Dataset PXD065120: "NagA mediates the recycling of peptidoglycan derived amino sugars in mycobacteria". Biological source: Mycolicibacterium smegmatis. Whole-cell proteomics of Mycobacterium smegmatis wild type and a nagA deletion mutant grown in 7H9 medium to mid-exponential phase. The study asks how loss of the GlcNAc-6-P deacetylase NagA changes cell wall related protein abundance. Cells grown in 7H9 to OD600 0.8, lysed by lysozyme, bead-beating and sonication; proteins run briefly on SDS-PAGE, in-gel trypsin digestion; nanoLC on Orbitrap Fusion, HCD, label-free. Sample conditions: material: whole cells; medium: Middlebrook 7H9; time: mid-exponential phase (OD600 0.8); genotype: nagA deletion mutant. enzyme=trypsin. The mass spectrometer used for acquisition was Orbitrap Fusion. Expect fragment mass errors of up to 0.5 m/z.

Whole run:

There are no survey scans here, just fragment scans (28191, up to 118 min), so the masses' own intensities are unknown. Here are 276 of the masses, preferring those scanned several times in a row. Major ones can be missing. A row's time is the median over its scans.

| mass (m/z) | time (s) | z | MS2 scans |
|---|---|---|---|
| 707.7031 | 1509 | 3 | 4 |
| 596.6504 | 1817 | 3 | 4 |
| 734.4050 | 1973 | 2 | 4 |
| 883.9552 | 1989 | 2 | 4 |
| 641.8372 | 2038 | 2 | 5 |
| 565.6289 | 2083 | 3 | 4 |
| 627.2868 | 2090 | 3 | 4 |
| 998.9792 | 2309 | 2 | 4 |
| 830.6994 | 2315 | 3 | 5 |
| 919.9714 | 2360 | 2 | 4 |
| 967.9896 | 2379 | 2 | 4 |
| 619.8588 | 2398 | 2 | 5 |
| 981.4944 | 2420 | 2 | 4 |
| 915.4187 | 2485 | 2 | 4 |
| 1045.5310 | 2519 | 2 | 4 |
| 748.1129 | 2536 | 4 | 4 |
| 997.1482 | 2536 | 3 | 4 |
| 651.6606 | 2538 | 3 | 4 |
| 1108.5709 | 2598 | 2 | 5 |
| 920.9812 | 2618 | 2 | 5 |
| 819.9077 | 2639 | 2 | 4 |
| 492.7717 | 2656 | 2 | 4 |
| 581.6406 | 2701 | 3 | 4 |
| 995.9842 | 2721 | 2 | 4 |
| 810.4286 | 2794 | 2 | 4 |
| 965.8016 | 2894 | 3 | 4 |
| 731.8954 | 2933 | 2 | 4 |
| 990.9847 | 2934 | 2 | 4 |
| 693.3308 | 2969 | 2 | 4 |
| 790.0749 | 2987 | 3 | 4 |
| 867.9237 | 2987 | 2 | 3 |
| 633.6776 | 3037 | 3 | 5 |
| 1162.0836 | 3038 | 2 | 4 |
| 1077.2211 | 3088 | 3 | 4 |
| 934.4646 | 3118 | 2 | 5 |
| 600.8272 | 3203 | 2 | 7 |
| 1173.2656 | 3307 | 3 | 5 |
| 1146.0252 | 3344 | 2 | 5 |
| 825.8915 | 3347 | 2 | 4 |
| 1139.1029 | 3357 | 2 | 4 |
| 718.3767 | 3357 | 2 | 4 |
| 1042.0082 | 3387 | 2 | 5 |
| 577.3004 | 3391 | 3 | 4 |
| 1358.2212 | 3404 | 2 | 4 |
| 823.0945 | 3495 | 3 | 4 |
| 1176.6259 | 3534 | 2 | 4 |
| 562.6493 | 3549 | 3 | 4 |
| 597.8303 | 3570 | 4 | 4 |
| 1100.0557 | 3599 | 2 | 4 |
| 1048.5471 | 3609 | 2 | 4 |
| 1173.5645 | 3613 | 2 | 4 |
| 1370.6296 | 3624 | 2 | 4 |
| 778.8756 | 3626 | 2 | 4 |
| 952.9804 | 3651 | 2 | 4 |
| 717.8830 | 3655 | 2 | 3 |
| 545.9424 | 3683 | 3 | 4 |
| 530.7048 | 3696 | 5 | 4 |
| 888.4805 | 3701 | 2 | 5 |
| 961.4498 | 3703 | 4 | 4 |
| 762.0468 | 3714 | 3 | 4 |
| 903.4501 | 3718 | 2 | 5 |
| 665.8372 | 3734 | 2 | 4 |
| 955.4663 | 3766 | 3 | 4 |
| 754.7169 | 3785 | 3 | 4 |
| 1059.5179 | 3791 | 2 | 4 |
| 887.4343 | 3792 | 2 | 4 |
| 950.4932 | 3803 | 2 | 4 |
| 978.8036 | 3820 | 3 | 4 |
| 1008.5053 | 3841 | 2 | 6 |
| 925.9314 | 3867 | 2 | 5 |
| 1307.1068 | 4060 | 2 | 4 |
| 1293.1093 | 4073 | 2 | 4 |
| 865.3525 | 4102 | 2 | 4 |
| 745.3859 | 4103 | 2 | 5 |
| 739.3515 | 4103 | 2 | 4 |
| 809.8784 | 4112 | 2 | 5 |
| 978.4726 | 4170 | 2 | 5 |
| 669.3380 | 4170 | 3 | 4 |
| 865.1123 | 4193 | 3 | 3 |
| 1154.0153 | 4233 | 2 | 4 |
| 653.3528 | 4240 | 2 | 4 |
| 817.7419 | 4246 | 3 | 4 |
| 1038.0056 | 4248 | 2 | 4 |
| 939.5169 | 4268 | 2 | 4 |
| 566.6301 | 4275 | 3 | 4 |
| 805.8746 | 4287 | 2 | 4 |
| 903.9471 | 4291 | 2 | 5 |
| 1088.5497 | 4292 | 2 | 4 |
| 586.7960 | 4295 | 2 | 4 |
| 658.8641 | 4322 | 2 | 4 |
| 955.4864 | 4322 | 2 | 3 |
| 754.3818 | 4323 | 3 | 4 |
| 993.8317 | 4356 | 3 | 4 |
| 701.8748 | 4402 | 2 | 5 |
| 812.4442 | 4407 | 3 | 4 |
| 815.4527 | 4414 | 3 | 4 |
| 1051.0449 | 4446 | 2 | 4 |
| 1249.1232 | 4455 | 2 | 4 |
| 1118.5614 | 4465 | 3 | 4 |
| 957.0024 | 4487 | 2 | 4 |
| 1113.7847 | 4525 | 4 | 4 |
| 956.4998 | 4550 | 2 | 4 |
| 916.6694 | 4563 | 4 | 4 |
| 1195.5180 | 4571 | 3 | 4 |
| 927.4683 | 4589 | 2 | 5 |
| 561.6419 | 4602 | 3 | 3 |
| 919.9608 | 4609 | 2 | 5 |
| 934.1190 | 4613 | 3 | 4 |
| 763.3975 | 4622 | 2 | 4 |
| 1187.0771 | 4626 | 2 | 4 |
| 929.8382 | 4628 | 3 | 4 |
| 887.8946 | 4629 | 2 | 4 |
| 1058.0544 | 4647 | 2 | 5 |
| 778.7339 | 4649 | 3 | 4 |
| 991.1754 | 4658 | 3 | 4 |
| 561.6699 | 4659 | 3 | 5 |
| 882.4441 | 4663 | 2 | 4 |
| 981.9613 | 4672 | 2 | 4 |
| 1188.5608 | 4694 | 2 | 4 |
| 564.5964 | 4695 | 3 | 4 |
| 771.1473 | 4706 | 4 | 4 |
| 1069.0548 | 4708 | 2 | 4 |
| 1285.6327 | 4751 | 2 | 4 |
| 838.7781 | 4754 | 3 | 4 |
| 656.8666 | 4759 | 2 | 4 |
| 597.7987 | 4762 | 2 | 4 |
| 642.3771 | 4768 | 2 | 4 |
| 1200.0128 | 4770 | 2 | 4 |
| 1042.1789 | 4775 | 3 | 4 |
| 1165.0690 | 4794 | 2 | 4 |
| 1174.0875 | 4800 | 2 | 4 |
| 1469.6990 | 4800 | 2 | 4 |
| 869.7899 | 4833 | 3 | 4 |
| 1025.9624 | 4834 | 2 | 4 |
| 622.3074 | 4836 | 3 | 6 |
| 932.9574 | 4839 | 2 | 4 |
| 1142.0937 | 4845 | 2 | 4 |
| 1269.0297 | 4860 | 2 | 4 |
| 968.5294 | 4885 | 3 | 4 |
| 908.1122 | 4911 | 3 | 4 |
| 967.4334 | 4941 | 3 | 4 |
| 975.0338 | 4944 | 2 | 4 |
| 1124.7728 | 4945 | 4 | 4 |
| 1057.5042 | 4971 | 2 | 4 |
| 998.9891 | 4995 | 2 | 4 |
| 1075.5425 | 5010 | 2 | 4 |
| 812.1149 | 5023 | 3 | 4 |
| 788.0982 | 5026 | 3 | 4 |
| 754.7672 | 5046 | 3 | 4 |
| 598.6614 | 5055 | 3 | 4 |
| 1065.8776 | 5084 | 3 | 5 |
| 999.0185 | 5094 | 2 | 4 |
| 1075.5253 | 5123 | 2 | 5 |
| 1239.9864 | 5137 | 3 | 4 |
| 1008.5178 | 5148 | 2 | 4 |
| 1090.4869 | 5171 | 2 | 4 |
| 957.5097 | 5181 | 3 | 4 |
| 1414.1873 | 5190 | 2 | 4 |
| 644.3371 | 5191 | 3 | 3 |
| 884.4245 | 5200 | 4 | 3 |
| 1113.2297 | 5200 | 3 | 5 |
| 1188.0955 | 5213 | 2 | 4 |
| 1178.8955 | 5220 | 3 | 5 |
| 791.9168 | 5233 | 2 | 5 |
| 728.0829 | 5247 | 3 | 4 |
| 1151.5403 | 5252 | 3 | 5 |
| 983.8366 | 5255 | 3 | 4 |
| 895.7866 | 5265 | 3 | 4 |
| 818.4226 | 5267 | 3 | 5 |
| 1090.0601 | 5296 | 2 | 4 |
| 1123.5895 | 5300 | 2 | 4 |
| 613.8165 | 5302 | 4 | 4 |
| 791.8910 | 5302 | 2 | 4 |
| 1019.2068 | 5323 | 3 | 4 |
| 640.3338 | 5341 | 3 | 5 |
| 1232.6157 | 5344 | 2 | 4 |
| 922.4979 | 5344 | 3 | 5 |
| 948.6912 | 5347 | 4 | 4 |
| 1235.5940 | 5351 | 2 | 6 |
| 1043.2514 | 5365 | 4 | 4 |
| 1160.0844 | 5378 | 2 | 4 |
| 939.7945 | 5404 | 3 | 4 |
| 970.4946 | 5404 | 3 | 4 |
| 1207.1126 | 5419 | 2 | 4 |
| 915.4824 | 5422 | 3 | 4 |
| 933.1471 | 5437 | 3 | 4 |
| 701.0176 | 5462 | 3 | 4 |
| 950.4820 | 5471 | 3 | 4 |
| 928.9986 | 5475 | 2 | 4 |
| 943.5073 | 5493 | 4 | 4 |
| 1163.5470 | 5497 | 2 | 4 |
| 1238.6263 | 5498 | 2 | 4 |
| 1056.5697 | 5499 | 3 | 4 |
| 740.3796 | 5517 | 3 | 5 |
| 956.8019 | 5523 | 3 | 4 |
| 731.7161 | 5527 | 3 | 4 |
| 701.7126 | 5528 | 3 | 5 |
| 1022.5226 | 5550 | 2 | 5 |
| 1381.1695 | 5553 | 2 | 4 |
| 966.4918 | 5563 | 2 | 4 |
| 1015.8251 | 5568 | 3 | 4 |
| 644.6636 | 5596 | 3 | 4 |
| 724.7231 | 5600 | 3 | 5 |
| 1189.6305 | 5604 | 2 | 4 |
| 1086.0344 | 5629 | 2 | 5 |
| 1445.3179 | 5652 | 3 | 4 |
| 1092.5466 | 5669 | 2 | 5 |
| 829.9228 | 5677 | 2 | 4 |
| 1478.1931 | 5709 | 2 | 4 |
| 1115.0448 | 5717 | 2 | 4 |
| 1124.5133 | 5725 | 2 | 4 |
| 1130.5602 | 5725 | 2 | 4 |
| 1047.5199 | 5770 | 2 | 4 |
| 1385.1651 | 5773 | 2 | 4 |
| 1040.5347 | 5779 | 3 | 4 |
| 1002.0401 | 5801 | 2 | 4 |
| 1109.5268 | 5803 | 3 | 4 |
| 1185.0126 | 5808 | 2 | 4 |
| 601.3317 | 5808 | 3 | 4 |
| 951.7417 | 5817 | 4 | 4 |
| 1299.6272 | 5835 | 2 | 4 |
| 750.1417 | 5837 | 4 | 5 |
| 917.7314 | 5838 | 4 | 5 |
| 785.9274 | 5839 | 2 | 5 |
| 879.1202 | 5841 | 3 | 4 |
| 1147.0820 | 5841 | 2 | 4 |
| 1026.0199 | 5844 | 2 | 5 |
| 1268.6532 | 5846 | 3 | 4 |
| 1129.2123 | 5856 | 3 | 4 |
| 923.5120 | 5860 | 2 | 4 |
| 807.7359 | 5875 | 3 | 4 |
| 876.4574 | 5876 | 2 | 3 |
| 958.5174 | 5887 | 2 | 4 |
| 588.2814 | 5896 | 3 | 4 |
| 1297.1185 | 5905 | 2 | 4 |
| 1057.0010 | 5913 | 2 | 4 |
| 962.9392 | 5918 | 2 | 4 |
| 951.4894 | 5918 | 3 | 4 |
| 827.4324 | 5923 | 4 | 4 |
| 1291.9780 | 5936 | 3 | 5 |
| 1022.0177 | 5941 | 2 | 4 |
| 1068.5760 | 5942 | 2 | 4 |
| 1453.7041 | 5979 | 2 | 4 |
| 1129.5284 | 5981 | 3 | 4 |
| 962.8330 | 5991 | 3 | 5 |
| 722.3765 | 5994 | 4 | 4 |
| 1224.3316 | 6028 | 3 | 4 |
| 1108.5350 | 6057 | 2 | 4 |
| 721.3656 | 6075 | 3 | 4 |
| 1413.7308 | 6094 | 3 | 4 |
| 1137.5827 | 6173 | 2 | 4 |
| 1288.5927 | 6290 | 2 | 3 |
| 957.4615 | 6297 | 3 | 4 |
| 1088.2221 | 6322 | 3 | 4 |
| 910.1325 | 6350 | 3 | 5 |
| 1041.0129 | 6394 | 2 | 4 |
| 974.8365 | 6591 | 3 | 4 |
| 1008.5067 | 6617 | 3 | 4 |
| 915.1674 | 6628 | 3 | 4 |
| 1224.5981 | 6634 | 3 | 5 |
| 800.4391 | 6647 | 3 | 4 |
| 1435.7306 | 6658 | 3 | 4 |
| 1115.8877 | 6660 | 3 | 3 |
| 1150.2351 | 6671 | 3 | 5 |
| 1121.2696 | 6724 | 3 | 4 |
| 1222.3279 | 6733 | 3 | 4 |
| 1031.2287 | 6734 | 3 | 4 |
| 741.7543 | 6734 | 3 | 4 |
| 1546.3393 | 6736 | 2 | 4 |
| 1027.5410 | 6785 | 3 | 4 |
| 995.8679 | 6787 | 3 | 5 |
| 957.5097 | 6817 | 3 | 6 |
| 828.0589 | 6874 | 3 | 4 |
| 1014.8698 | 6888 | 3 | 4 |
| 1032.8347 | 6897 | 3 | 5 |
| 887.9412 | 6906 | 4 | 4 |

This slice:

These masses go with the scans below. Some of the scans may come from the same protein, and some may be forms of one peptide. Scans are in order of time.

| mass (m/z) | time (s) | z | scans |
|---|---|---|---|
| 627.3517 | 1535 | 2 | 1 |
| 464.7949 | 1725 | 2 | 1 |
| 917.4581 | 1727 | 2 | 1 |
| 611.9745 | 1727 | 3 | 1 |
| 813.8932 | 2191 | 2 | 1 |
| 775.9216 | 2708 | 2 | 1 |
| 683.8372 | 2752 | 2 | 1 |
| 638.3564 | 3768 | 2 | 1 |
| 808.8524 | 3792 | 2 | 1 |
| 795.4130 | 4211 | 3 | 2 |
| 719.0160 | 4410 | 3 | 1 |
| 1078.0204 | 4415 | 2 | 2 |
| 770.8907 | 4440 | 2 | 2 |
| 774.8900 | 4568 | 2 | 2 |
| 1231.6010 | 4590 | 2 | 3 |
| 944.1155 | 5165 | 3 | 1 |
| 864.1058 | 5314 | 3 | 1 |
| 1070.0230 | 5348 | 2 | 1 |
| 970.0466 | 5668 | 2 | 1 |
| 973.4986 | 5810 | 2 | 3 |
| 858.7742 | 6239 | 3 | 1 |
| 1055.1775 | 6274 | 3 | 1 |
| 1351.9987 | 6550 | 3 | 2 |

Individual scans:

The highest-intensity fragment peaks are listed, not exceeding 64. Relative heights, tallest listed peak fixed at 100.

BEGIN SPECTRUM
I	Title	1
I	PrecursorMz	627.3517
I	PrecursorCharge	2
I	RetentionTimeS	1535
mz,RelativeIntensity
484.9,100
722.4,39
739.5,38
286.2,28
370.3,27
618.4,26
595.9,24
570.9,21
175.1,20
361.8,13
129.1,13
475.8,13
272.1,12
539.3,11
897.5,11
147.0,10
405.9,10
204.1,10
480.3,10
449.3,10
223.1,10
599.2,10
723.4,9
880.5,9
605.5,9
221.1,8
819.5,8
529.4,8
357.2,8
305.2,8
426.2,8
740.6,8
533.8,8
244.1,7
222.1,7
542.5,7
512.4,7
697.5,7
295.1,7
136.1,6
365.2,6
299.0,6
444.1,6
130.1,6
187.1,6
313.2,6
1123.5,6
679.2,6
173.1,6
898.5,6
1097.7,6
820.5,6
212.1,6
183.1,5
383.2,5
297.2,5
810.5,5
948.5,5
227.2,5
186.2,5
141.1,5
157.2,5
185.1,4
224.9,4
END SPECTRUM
Matches:
#1 LGDASAPITRPR (0.99)
Source protein: ferredoxin--NADP(+) reductase (fprB, I7GEM3)
Peaks accounted for: 157.2: y1-H2O, 175.1: y1, 272.1: y2, 286.2: b3, 357.2: b4, 370.3: y6 2+, 405.9: y7 2+, 426.2: b5-H2O, 444.1: b5, 449.3: y8 2+, 475.8: y9-H2O 2+, 484.9: y9 2+, 529.4: y4, 542.5: y10 2+, 570.9: y11 2+, 618.4: precursor-H2O 2+, 697.5: a8, 722.4: y6-NH3, 723.4: y6-NH3 13C, 739.5: y6, 740.6: y6 13C, 810.5: y7, 880.5: y8-NH3, 897.5: y8, 898.5: y8 13C, 1123.5: y11-NH3

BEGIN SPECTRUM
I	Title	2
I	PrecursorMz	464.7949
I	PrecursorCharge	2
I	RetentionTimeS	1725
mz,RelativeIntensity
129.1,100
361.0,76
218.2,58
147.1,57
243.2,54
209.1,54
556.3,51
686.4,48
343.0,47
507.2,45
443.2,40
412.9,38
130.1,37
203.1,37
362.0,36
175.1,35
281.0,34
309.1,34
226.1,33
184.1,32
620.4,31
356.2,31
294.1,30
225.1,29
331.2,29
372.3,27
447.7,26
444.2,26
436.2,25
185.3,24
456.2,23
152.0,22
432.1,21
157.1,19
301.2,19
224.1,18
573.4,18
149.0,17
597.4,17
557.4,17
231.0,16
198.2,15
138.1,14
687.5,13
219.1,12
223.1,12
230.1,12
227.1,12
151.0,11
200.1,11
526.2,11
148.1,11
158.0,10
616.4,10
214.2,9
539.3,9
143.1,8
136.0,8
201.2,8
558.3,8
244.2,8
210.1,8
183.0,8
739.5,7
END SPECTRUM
Matches:
#1 NKLEILAK (0.99)
Source protein: ferredoxin--NADP(+) reductase (fprB, I7GEM3)
Peaks accounted for: 129.1: y1-H2O, 147.1: y1, 218.2: y2, 225.1: b2-H2O, 226.1: b2-NH3, 243.2: b2, 331.2: y3, 356.2: b3, 573.4: y5, 686.4: y6, 687.5: y6 13C

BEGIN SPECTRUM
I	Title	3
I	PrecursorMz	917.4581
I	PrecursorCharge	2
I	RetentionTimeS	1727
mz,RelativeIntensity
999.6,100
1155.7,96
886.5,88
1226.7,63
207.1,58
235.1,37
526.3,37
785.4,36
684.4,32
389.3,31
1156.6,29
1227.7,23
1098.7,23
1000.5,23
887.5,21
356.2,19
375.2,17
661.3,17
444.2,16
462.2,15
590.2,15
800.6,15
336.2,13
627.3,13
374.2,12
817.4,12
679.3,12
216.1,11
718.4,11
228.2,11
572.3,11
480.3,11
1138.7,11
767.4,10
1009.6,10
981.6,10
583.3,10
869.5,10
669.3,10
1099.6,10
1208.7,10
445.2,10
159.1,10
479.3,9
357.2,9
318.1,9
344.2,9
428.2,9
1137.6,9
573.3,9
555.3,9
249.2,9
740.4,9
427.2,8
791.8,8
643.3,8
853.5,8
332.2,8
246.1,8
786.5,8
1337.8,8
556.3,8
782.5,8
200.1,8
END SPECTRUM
Matches:
#1 SFTGSQAGVITTGTHGNAK (0.99)
Source protein: Aspartokinase (ask, I7GFK4)
Peaks accounted for: 200.1: y2-H2O, 207.1: a2, 235.1: b2, 318.1: b3-H2O, 332.2: y3, 336.2: b3, 375.2: b4-H2O, 389.3: y4, 462.2: b5-H2O, 480.3: b5, 526.3: y5, 590.2: b6-H2O, 627.3: y6, 661.3: b7-H2O, 679.3: b7, 684.4: y7, 718.4: b8-H2O, 785.4: y8, 786.5: y8 13C, 800.6: y17 2+, 817.4: b9-H2O, 869.5: y9-NH3, 886.5: y9, 887.5: y9 13C, 999.6: y10, 1000.5: y10 13C, 1098.7: y11, 1099.6: y11 13C, 1137.6: y12-H2O, 1155.7: y12, 1156.6: y12 13C, 1208.7: y13-H2O, 1226.7: y13, 1227.7: y13 13C, 1337.8: y14-NH3

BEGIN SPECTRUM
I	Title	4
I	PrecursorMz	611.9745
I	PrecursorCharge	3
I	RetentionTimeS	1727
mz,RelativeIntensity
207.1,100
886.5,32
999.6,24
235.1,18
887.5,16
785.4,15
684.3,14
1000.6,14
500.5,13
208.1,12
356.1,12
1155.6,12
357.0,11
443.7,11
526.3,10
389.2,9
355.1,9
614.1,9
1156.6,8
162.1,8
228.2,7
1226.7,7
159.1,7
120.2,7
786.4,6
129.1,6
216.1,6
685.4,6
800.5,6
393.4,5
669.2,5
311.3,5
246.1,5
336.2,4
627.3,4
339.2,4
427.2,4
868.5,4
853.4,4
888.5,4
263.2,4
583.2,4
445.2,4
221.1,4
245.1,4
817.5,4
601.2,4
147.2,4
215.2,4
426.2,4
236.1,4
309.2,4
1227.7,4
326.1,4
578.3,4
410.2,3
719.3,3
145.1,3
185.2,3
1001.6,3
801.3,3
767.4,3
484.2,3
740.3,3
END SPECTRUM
The same neutral mass as scan 3, at another charge and at about the same time. Recurring here: that scan's y5, y6, y7, y8, y9, y10, y12 and y13.
Matches:
#1 SFTGSQAGVITTGTHGNAK (0.99)
Source protein: Aspartokinase (ask, I7GFK4)
Peaks accounted for: 120.2: imm. F, 129.1: y1-H2O, 147.2: y1, 207.1: a2, 235.1: b2, 336.2: b3, 389.2: y4, 443.7: y9 2+, 500.5: y10 2+, 526.3: y5, 578.3: y12 2+, 614.1: y13 2+, 627.3: y6, 684.3: y7, 685.4: y7 13C, 767.4: y8-H2O, 785.4: y8, 786.4: y8 13C, 868.5: y9-H2O, 886.5: y9, 887.5: y9 13C, 999.6: y10, 1000.6: y10 13C, 1155.6: y12, 1156.6: y12 13C, 1226.7: y13, 1227.7: y13 13C

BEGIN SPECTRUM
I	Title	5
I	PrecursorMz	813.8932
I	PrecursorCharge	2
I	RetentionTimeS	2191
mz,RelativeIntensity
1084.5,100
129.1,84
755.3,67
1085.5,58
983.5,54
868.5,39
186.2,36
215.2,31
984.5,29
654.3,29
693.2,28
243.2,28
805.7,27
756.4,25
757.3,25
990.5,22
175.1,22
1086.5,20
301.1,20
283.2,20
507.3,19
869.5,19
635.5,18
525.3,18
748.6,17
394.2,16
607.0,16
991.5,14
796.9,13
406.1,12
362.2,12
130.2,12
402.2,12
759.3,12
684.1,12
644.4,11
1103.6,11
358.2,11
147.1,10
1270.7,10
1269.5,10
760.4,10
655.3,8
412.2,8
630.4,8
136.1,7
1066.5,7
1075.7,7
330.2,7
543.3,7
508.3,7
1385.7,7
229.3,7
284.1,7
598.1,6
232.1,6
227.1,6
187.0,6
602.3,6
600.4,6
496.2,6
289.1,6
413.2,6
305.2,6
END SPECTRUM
Matches:
#1 IEDGKTDITFTC(+57.02)AR (0.99)
Source protein: Aspartokinase (ask, I7GFK4)
Peaks accounted for: 175.1: y1, 215.2: a2, 229.3: y2-NH3, 243.2: b2, 330.2: a3, 358.2: b3, 406.1: y3, 507.3: y4, 508.3: y4 13C, 525.3: b5-H2O, 543.3: b5, 607.0: y10 2+, 635.5: y11 2+, 644.4: b6, 654.3: y5, 655.3: y5 13C, 684.1: y12-H2O 2+, 755.3: y6, 756.4: y6 13C, 759.3: b7, 868.5: y7, 869.5: y7 13C, 983.5: y8, 984.5: y8 13C, 1066.5: y9-H2O, 1084.5: y9, 1085.5: y9 13C, 1103.6: b10-NH3, 1269.5: y11

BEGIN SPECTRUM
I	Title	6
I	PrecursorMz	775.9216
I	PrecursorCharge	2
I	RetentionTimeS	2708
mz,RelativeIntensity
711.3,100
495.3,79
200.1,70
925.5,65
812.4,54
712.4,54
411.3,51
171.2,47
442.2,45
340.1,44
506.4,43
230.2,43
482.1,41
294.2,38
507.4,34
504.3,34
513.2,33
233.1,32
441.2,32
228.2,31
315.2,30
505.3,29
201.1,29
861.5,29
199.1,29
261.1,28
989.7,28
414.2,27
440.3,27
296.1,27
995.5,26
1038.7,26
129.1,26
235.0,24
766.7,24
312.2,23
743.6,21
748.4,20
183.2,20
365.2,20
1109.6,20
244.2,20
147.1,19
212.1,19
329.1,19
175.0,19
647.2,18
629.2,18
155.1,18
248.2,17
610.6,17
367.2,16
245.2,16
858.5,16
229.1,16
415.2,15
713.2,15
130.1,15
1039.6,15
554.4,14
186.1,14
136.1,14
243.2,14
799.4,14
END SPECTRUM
Matches:
#1 VVENAIIGM(+15.99)LPHNK (0.99)
Source protein: Large ribosomal subunit protein uL13 (rplM, A0QSP8)
Peaks accounted for: 129.1: y1-H2O, 147.1: y1, 171.2: a2, 199.1: b2, 243.2: y2-H2O, 261.1: y2, 414.2: a4, 442.2: b4, 495.3: y4, 513.2: b5, 812.4: y7, 925.5: y8, 1038.7: y9 or b10-H2O, 1109.6: y10

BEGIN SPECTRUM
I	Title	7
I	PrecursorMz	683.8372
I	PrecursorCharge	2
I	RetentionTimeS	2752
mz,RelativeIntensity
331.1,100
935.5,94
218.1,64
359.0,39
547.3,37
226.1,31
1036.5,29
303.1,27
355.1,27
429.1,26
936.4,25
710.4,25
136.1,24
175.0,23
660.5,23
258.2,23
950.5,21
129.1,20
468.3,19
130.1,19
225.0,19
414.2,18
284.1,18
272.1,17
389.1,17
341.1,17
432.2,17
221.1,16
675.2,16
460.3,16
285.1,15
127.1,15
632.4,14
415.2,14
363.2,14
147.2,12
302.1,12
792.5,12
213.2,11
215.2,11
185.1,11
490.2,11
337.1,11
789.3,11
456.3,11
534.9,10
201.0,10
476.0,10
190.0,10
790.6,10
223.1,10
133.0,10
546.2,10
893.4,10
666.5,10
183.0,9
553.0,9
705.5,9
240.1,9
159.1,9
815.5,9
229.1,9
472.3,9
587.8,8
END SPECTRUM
Matches:
#1 C(+57.02)GLTPQYSALEK (0.99)
Source protein: Glutathione peroxidase (MSMEI_5679, I7GFS6)
Peaks accounted for: 129.1: y1-H2O, 133.0: a1, 136.1: imm. Y, 147.2: y1, 190.0: a2, 218.1: b2, 258.2: y2-H2O, 303.1: a3, 331.1: b3, 389.1: y3, 414.2: b4-H2O, 432.2: b4, 460.3: y4, 468.3: y8 2+, 547.3: y5, 710.4: y6, 935.5: y8, 936.4: y8 13C, 1036.5: y9

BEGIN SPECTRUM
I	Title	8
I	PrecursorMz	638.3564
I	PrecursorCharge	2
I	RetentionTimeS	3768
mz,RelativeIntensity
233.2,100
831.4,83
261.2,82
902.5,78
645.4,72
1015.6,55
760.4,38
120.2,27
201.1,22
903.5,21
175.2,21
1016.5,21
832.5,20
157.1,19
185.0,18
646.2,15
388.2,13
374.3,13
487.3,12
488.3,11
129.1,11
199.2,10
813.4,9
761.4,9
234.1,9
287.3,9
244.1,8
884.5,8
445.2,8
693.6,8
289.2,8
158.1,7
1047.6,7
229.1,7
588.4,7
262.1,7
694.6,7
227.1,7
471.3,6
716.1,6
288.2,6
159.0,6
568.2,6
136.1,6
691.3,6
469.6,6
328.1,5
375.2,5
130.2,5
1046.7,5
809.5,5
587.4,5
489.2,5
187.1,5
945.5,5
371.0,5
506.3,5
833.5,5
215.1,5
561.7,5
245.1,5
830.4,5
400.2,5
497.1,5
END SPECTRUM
Matches:
#1 FLLAADGTVVNR (0.99)
Source protein: Glutathione peroxidase (MSMEI_5679, I7GFS6)
Peaks accounted for: 157.1: y1-H2O, 175.2: y1, 233.2: a2, 261.2: b2, 289.2: y2, 374.3: b3, 388.2: y3, 445.2: b4, 487.3: y4, 588.4: y5, 645.4: y6, 646.2: y6 13C, 760.4: y7, 761.4: y7 13C, 813.4: y8-H2O, 831.4: y8, 832.5: y8 13C, 884.5: y9-H2O, 902.5: y9, 903.5: y9 13C, 1015.6: y10, 1016.5: y10 13C

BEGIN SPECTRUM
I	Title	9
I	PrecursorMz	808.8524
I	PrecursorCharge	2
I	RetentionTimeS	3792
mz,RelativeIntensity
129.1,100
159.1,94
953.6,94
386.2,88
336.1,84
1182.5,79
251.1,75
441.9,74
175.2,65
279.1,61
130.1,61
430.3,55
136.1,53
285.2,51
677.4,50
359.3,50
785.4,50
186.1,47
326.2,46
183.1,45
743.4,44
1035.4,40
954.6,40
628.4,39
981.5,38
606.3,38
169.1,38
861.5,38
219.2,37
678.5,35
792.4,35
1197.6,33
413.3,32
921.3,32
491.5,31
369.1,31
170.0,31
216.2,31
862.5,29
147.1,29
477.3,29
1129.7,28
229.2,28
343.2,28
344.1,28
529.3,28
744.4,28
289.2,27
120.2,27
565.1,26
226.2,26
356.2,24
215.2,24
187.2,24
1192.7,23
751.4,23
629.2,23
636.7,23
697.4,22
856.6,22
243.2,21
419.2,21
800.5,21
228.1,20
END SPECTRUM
Matches:
#1 DYGVFNEDAGYPNR (0.99)
Source protein: Alkyl hydroperoxide reductase E (MSMEG_4320, A0R0A7)
Peaks accounted for: 120.2: imm. F, 136.1: imm. Y, 175.2: y1, 251.1: a2, 279.1: b2, 289.2: y2, 336.1: b3, 386.2: y3, 606.3: y5, 677.4: y6, 751.4: y13 2+, 792.4: y7, 921.3: y8, 1035.4: y9, 1182.5: y10

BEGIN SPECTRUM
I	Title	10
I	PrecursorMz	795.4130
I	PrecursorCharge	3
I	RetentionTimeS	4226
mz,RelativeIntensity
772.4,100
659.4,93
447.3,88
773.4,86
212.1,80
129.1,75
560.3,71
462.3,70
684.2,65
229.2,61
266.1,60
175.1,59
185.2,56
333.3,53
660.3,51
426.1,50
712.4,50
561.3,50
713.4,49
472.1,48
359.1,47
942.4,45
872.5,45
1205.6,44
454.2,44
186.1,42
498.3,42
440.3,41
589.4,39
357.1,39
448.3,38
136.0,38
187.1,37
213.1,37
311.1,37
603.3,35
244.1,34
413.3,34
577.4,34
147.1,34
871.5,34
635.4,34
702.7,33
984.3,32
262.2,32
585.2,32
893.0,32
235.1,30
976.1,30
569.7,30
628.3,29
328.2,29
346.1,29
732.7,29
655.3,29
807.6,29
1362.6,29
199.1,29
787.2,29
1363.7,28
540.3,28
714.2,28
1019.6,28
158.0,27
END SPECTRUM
Matches:
#1 HKPTFTPNVDGGDFVIVINADK (0.99)
Source protein: Large ribosomal subunit protein uL13 (rplM, A0QSP8)
Peaks accounted for: 129.1: y1-H2O, 147.1: y1, 262.2: y2, 266.1: b2, 333.3: y3, 346.1: b3-NH3, 447.3: y4, 462.3: b8 2+, 560.3: y5, 569.7: b10 2+, 659.4: y6, 660.3: y6 13C, 684.2: b13 2+, 712.4: b6, 772.4: y7, 871.5: y8, 1362.6: y13, 1363.7: y13 13C

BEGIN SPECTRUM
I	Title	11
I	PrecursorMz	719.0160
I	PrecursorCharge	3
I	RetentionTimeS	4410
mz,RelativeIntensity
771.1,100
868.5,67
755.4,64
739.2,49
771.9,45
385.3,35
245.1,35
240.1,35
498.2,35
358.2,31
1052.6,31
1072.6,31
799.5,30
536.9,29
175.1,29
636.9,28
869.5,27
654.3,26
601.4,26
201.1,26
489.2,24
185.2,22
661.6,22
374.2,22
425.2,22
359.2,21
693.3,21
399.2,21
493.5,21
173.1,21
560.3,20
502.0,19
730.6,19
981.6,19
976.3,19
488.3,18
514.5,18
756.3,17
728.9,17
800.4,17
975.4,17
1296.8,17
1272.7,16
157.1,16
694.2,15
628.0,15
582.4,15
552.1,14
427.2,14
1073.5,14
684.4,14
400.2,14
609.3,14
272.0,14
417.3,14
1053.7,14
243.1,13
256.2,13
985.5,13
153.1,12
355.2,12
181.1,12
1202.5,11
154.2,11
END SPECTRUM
Matches:
#1 GSIEDIPM(+15.99)EDAILTGVAHDR (0.99)
Source protein: Aspartokinase (ask, I7GFK4)
Peaks accounted for: 157.1: y1-H2O, 175.1: y1, 240.1: b3-H2O, 427.2: y3, 498.2: y4, 514.5: y14 3+, 552.1: y15 3+ or b10 2+, 654.3: y6, 755.4: y7, 756.3: y7 13C, 771.1: y14 2+, 868.5: y8, 869.5: y8 13C, 981.6: y9, 1052.6: y10, 1053.7: y10 13C

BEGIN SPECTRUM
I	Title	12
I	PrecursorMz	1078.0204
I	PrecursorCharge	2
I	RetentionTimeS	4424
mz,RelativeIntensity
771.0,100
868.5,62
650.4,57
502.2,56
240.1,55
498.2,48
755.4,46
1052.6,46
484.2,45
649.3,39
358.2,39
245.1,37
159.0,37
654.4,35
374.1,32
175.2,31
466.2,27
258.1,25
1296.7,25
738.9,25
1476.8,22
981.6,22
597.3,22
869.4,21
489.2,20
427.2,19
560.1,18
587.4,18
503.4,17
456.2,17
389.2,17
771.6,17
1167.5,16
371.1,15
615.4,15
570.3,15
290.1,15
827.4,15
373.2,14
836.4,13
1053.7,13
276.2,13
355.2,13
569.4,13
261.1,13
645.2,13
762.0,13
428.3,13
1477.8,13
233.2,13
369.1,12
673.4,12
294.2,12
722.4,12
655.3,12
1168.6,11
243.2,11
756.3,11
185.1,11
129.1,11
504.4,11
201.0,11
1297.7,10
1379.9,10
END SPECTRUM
The same neutral mass as scan 11, in a different charge state and at about the same time. The peaks in common include that scan's y3, y4, y6, y7, y8, y9, y10 and y14 2+.
Matches:
#1 GSIEDIPM(+15.99)EDAILTGVAHDR (0.99)
Source protein: Aspartokinase (ask, I7GFK4)
Peaks accounted for: 175.2: y1, 240.1: b3-H2O, 258.1: b3, 290.1: y2, 369.1: b4-H2O, 427.2: y3, 484.2: b5-H2O, 498.2: y4, 502.2: b5, 503.4: b5 13C, 587.4: a6, 597.3: y5 or b6-H2O, 615.4: b6, 649.3: y12 2+, 654.4: y6, 655.3: y6 13C, 722.4: y13 2+, 755.4: y7, 756.3: y7 13C, 771.0: y14 2+, 827.4: y15 2+, 868.5: y8, 869.4: y8 13C, 981.6: y9, 1052.6: y10, 1053.7: y10 13C, 1167.5: y11, 1168.6: y11 13C, 1296.7: y12, 1297.7: y12 13C

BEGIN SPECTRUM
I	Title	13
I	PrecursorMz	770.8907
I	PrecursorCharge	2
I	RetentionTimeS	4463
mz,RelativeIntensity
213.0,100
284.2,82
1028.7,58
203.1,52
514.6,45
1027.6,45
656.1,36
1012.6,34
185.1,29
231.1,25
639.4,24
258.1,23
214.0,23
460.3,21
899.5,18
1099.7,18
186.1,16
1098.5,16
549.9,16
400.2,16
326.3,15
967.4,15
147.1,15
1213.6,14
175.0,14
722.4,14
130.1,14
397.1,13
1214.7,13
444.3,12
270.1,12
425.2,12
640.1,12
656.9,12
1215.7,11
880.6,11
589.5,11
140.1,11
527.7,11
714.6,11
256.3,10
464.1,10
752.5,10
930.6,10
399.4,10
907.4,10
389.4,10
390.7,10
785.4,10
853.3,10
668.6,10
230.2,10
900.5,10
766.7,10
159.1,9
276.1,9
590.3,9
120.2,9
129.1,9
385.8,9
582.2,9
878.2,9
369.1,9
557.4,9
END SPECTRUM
Matches:
#1 TEPDAPEVIEAIEK (0.99)
Source protein: Glutathione peroxidase (MSMEI_5679, I7GFS6)
Peaks accounted for: 129.1: y1-H2O, 130.1: y1-NH3, 147.1: y1, 203.1: a2, 213.0: b2-H2O, 231.1: b2, 258.1: y2-H2O, 276.1: y2, 425.2: b4-H2O, 460.3: y4, 514.6: y9 2+, 549.9: y10 2+, 656.1: y12 2+, 930.6: y8, 1027.6: y9, 1098.5: y10, 1213.6: y11, 1214.7: y11 13C

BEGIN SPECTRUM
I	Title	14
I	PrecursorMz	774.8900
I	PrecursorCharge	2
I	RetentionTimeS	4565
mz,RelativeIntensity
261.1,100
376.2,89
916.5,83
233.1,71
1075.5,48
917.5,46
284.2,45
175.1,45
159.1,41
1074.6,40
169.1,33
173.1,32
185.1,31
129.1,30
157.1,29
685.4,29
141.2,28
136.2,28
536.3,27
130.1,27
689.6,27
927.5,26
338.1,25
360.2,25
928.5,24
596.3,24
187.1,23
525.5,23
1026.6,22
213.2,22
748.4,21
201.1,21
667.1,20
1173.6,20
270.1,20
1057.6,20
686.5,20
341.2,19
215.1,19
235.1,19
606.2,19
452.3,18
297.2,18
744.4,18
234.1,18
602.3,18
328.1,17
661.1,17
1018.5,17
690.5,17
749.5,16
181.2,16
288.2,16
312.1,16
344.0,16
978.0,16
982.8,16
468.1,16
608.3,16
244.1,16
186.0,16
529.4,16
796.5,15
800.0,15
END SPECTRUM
Matches:
#1 M(+15.99)LDVGTPAPDFTLR (0.99)
Source protein: Alkyl hydroperoxide reductase E (MSMEG_4320, A0R0A7)
Peaks accounted for: 157.1: y1-H2O, 175.1: y1, 233.1: a2, 261.1: b2, 288.2: y2, 376.2: b3, 536.3: y4, 748.4: y6, 916.5: y8, 917.5: y8 13C, 1074.6: y10, 1173.6: y11

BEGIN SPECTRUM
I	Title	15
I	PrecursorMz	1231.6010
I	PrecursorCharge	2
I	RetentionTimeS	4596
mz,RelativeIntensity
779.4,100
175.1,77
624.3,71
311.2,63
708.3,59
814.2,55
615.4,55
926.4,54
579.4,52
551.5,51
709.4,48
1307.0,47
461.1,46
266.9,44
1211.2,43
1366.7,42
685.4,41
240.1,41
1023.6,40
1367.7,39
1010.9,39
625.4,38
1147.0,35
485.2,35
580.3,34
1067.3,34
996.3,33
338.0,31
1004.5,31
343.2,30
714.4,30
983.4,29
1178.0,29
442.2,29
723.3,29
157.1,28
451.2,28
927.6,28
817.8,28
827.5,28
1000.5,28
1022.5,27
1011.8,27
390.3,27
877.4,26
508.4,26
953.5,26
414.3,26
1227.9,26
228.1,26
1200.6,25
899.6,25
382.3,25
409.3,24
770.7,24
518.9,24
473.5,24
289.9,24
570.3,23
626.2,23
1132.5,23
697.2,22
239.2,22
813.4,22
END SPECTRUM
Matches:
#1 AVSALHEAFGLGGDDEAVVYAGTGR (0.99)
Source protein: Aspartokinase (ask, I7GFK4)
Peaks accounted for: 157.1: y1-H2O, 175.1: y1, 240.1: b3-H2O, 311.2: b4-H2O, 390.3: y4, 414.3: a5, 442.2: b5, 461.1: y5, 579.4: b6, 624.3: y6, 625.4: y6 13C, 708.3: b7, 723.3: y7, 779.4: b8, 926.4: b9, 983.4: b10, 1010.9: y20 2+, 1022.5: y10, 1147.0: y23 2+, 1366.7: y14, 1367.7: y14 13C

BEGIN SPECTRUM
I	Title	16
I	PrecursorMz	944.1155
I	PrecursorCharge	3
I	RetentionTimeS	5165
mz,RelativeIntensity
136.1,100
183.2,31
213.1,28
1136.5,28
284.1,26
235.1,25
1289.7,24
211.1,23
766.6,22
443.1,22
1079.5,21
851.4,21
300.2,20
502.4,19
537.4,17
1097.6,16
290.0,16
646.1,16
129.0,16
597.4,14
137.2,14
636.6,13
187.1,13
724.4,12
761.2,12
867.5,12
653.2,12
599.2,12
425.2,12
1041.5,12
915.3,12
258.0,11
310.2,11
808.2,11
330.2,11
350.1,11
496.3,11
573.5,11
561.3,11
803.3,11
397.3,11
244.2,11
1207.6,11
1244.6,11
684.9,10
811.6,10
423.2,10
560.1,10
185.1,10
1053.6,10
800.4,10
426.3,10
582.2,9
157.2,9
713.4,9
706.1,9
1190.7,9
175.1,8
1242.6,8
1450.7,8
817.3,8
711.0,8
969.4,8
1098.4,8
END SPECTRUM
Matches:
#1 HPLYAALTETPDAGGEAGDIQWNFEK (0.99)
Source protein: Glutathione peroxidase (MSMEI_5679, I7GFS6)
Peaks accounted for: 136.1: imm. Y, 235.1: b2, 330.2: b3-H2O, 423.2: y3, 582.2: b5, 851.4: y6, 867.5: b8 or y16 2+, 1079.5: y8, 1097.6: b10, 1136.5: y9, 1207.6: y10, 1242.6: y23 2+, 1289.7: y24-H2O 2+, 1450.7: y13

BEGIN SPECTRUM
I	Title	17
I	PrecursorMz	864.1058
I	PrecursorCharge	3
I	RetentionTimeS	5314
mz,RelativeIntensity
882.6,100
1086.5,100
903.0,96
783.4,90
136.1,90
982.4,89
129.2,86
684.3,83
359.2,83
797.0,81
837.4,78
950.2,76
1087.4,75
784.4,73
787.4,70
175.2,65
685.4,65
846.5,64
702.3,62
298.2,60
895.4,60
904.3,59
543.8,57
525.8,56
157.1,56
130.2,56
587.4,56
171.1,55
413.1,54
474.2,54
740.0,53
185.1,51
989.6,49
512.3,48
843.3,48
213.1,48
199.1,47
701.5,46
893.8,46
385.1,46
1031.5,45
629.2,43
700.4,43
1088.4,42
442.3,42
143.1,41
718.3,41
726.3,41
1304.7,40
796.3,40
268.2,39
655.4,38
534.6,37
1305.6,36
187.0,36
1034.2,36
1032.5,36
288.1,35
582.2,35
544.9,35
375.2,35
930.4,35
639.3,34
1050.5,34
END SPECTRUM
Matches:
#1 KAGNDVVVVVSAM(+15.99)GDTTDDLLDLAR (0.99)
Source protein: Aspartokinase (ask, I7GFK4)
Peaks accounted for: 129.2: b3 2+, 175.2: y1, 359.2: y3, 474.2: y4, 587.4: y5, 684.3: b7, 700.4: y6, 726.3: y13 2+, 783.4: b8, 882.6: b9, 930.4: y8, 1031.5: y9, 1032.5: y9 13C, 1304.7: y12, 1305.6: y12 13C

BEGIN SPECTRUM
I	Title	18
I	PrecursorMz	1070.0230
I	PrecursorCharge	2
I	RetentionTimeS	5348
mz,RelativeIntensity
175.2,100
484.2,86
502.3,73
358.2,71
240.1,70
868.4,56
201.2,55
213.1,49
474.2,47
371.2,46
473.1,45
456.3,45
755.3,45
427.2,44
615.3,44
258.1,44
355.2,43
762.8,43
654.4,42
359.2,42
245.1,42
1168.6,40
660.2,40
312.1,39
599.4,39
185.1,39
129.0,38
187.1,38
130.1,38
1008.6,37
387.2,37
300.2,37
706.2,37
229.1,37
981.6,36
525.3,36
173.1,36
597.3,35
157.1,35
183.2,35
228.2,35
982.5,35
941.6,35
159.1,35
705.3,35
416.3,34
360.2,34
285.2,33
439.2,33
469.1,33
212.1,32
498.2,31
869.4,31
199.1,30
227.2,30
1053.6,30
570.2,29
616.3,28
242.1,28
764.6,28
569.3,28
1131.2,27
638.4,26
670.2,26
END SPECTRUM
Compared with scan 11, the neutral mass is about 15.99 Da lighter. Shared peaks include scan 11's y1, y3, y4, y6, y7, y8 and y9.
Matches:
#1 GSIEDIPMEDAILTGVAHDR (0.99)
Source protein: Aspartokinase (ask, I7GFK4)
Peaks accounted for: 157.1: y1-H2O, 175.2: y1, 240.1: b3-H2O, 258.1: b3, 387.2: b4, 427.2: y3, 484.2: b5-H2O, 498.2: y4, 502.3: b5, 597.3: y5, 615.3: b6, 654.4: y6, 755.3: y7, 868.4: y8, 869.4: y8 13C, 941.6: y17 2+, 981.6: y9

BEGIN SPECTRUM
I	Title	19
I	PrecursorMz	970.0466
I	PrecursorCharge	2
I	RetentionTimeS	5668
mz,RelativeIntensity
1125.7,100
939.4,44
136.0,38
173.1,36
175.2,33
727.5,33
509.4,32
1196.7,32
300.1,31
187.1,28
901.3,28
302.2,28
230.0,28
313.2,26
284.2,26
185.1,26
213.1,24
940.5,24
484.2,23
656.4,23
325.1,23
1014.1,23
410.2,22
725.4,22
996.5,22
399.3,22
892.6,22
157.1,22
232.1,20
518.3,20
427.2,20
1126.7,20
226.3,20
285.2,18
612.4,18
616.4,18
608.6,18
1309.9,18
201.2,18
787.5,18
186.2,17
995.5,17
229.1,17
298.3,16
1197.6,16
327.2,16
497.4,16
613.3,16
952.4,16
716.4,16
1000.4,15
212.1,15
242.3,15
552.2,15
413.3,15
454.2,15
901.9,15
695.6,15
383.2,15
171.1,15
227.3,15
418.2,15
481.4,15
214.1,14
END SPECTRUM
Matches:
#1 QTTLGELAPGAALVVNVASK (0.90)
Source protein: Glutathione peroxidase (MSMEI_5679, I7GFS6)
Peaks accounted for: 212.1: b2-H2O, 213.1: b2-NH3, 230.0: b2, 313.2: b3-H2O, 427.2: b4-NH3, 484.2: b5-NH3, 518.3: y5, 612.4: b6-H2O, 716.4: y7, 725.4: b7-H2O, 1125.7: y12, 1126.7: y12 13C, 1196.7: y13, 1197.6: y13 13C, 1309.9: y14

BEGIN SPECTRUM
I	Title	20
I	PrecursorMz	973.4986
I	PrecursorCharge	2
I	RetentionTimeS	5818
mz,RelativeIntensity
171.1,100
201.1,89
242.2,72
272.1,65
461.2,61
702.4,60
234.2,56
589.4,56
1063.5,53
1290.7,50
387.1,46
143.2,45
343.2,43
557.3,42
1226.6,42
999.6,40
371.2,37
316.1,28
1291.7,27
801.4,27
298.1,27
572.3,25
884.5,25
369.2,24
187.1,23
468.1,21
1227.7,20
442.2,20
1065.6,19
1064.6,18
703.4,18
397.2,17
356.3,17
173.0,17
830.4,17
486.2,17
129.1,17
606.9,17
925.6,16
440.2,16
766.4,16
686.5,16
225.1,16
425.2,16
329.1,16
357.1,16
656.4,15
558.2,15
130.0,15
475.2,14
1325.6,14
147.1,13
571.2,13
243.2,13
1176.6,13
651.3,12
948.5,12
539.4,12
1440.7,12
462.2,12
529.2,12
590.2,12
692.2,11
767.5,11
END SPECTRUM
Matches:
#1 AVAEADVNIDM(+15.99)VLQNISK (0.99)
Source protein: Aspartokinase (ask, I7GFK4)
Peaks accounted for: 129.1: y1-H2O, 143.2: a2, 147.1: y1, 171.1: b2, 234.2: y2, 242.2: b3, 343.2: a4, 371.2: b4, 442.2: b5, 461.2: y4, 462.2: y4 13C, 529.2: a6, 539.4: b6-H2O, 557.3: b6, 558.2: b6 13C, 572.3: y5-NH3, 589.4: y5, 590.2: y5 13C, 656.4: b7, 686.5: y12-H2O 2+, 702.4: y6, 703.4: y6 13C, 801.4: y7, 948.5: y8, 1063.5: y9, 1064.6: y9 13C, 1176.6: y10, 1226.6: b12-H2O, 1227.7: b12-H2O 13C, 1290.7: y11, 1291.7: y11 13C

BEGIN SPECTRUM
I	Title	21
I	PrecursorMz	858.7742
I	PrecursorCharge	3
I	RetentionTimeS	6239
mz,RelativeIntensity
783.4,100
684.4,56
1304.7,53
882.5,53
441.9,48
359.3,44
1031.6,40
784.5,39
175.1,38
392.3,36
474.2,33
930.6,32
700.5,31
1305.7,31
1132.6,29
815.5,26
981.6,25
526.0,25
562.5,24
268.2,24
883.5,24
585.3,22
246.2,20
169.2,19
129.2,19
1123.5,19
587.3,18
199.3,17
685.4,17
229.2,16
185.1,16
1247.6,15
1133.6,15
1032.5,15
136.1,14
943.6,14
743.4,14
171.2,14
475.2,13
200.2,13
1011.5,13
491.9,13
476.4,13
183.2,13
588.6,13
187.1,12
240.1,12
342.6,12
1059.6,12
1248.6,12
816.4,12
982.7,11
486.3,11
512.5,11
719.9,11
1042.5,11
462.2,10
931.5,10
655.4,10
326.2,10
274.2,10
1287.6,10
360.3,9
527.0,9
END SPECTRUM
Compared with scan 17, this peptide measures about 15.99 Da lighter. The peaks in common include that scan's y1, y3, y4, y5, y6, y8, y9 and y12.
Matches:
#1 KAGNDVVVVVSAMGDTTDDLLDLAR (0.99)
Source protein: Aspartokinase (ask, I7GFK4)
Peaks accounted for: 129.2: b3 2+, 175.1: y1, 183.2: b2-NH3, 229.2: a3 or y2-NH3, 240.1: b3-NH3, 246.2: y2, 359.3: y3, 360.3: y3 13C, 392.3: b8 2+, 441.9: b9 2+, 474.2: y4, 475.2: y4 13C, 486.3: b5, 585.3: b6, 587.3: y5, 655.4: b14-H2O 2+, 684.4: b7, 685.4: b7 13C, 700.5: y6, 783.4: b8, 784.5: b8 13C, 815.5: y7, 816.4: y7 13C, 882.5: b9, 883.5: b9 13C, 930.6: y8, 931.5: y8 13C, 981.6: b10, 982.7: b10 13C, 1031.6: y9, 1032.5: y9 13C, 1132.6: y10, 1133.6: y10 13C, 1247.6: y11, 1248.6: y11 13C, 1287.6: y12-NH3, 1304.7: y12, 1305.7: y12 13C

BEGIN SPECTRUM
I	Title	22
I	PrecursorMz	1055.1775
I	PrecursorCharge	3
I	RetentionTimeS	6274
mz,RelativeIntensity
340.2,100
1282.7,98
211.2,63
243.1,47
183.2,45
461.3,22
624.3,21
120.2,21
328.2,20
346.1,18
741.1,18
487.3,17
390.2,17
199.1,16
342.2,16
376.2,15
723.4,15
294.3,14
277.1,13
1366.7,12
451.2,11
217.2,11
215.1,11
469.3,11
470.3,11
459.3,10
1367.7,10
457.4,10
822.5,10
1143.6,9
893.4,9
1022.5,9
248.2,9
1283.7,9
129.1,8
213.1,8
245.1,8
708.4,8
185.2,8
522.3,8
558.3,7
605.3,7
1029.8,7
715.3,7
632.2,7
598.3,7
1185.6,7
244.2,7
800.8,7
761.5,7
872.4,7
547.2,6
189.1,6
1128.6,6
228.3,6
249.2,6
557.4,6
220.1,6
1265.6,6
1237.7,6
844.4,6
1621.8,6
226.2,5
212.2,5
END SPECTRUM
Relative to scan 15, the neutral mass is about 701.32 Da heavier. Recurring here: scan 15's y4, y5, y6, y7, y10 and y14. Shifted by that mass: that scan's b5 to 1143.6 (b11 here).
Matches:
#1 DTELDKAVSALHEAFGLGGDDEAVVYAGTGR (0.90)
Source protein: Aspartokinase (ask, I7GFK4)
Peaks accounted for: 120.2: imm. F, 189.1: a2, 199.1: b2-H2O, 215.1: y2-NH3, 217.2: b2, 328.2: b3-H2O, 346.1: b3, 390.2: y4, 459.3: b4, 461.3: y5, 624.3: y6, 723.4: y7, 741.1: b14 2+, 822.5: y8, 844.4: a8, 872.4: b8, 893.4: y9, 1022.5: y10, 1143.6: b11, 1366.7: y14, 1367.7: y14 13C

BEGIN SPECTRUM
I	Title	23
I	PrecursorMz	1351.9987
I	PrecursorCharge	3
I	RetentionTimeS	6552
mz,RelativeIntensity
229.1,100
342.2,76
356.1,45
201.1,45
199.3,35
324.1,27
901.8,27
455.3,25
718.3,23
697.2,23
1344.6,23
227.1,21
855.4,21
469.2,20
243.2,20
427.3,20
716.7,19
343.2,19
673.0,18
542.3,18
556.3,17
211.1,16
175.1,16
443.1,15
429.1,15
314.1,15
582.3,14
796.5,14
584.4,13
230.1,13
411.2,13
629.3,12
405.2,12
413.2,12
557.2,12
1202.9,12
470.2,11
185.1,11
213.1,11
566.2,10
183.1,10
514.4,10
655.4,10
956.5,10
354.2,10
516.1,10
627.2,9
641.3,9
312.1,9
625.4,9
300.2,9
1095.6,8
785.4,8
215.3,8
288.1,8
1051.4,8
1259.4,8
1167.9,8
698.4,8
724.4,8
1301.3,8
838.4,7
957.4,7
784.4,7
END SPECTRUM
Matches:
#1 EVLIEASPEEILDVIADVESTPSWSPQYTHAEITER (0.90)
Source protein: Cyclase/dehydrase (MSMEI_5584, I7GFP2)
Peaks accounted for: 175.1: y1, 201.1: a2, 211.1: b2-H2O, 229.1: b2, 314.1: a3, 324.1: b3-H2O or y5 2+, 342.2: b3, 405.2: y3, 427.3: a4, 455.3: b4, 556.3: a5, 584.4: b5, 629.3: y5-H2O, 655.4: b6, 673.0: y11 2+, 718.3: y6, 724.4: b7-H2O, 838.4: y7-NH3, 855.4: y7, 956.5: y8, 957.4: y8 13C, 1202.9: y21 2+, 1259.4: y22 2+, 1344.6: y11

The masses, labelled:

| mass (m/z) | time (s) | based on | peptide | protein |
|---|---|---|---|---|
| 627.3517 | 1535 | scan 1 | LGDASAPITRPR | fprB |
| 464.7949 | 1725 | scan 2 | NKLEILAK | fprB |
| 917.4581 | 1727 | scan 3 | SFTGSQAGVITTGTHGNAK | ask |
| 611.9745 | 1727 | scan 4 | SFTGSQAGVITTGTHGNAK | ask |
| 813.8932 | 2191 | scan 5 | IEDGKTDITFTC(+57.02)AR | ask |
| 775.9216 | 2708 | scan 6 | VVENAIIGM(+15.99)LPHNK | rplM |
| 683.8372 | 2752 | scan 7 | C(+57.02)GLTPQYSALEK | Glutathione peroxidase (I7GFS6) |
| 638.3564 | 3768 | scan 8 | FLLAADGTVVNR | Glutathione peroxidase (I7GFS6) |
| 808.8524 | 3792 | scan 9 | DYGVFNEDAGYPNR | Alkyl hydroperoxide reductase E (A0R0A7) |
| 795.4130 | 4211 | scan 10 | HKPTFTPNVDGGDFVIVINADK | rplM |
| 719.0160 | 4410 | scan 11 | GSIEDIPM(+15.99)EDAILTGVAHDR | ask |
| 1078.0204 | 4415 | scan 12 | GSIEDIPM(+15.99)EDAILTGVAHDR | ask |
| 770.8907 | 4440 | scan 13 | TEPDAPEVIEAIEK | Glutathione peroxidase (I7GFS6) |
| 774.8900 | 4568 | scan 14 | M(+15.99)LDVGTPAPDFTLR | Alkyl hydroperoxide reductase E (A0R0A7) |
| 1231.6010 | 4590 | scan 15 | AVSALHEAFGLGGDDEAVVYAGTGR | ask |
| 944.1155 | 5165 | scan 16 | HPLYAALTETPDAGGEAGDIQWNFEK | Glutathione peroxidase (I7GFS6) |
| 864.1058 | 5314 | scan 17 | KAGNDVVVVVSAM(+15.99)GDTTDDLLDLAR | ask |
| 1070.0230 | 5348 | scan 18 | GSIEDIPMEDAILTGVAHDR | ask |
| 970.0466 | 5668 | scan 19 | QTTLGELAPGAALVVNVASK | Glutathione peroxidase (I7GFS6) |
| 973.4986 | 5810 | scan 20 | AVAEADVNIDM(+15.99)VLQNISK | ask |
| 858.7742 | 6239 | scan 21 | KAGNDVVVVVSAMGDTTDDLLDLAR | ask |
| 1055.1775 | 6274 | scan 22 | DTELDKAVSALHEAFGLGGDDEAVVYAGTGR | ask |
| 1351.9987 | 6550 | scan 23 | EVLIEASPEEILDVIADVESTPSWSPQYTHAEITER | Cyclase/dehydrase (I7GFP2) |

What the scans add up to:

- Scans 1 and 2: 2 peptides of ferredoxin--NADP(+) reductase (fprB, I7GEM3). These scans cover residues 345-364 of its 557 residues.
- Scans 3, 4, 5, 11, 12, 15, 17, 18, 20, 21 and 22: 7 peptides of Aspartokinase (ask, I7GFK4). These scans cover residues 31-55, 94-112, 243-262, 285-316 and 391-421 of its 421 residues.
- Scans 6 and 10: 2 peptides of Large ribosomal subunit protein uL13 (rplM, A0QSP8). These scans cover residues 40-61 and 100-113 of its 147 residues.
- Scans 7, 8, 13, 16 and 19: 5 peptides of Glutathione peroxidase (MSMEI_5679, I7GFS6). These scans cover residues 15-46, 103-140 and 145-158 of its 161 residues.
- Scans 9 and 14: 2 peptides of Alkyl hydroperoxide reductase E (MSMEG_4320, A0R0A7). These scans cover residues 1-14 and 106-119 of its 156 residues.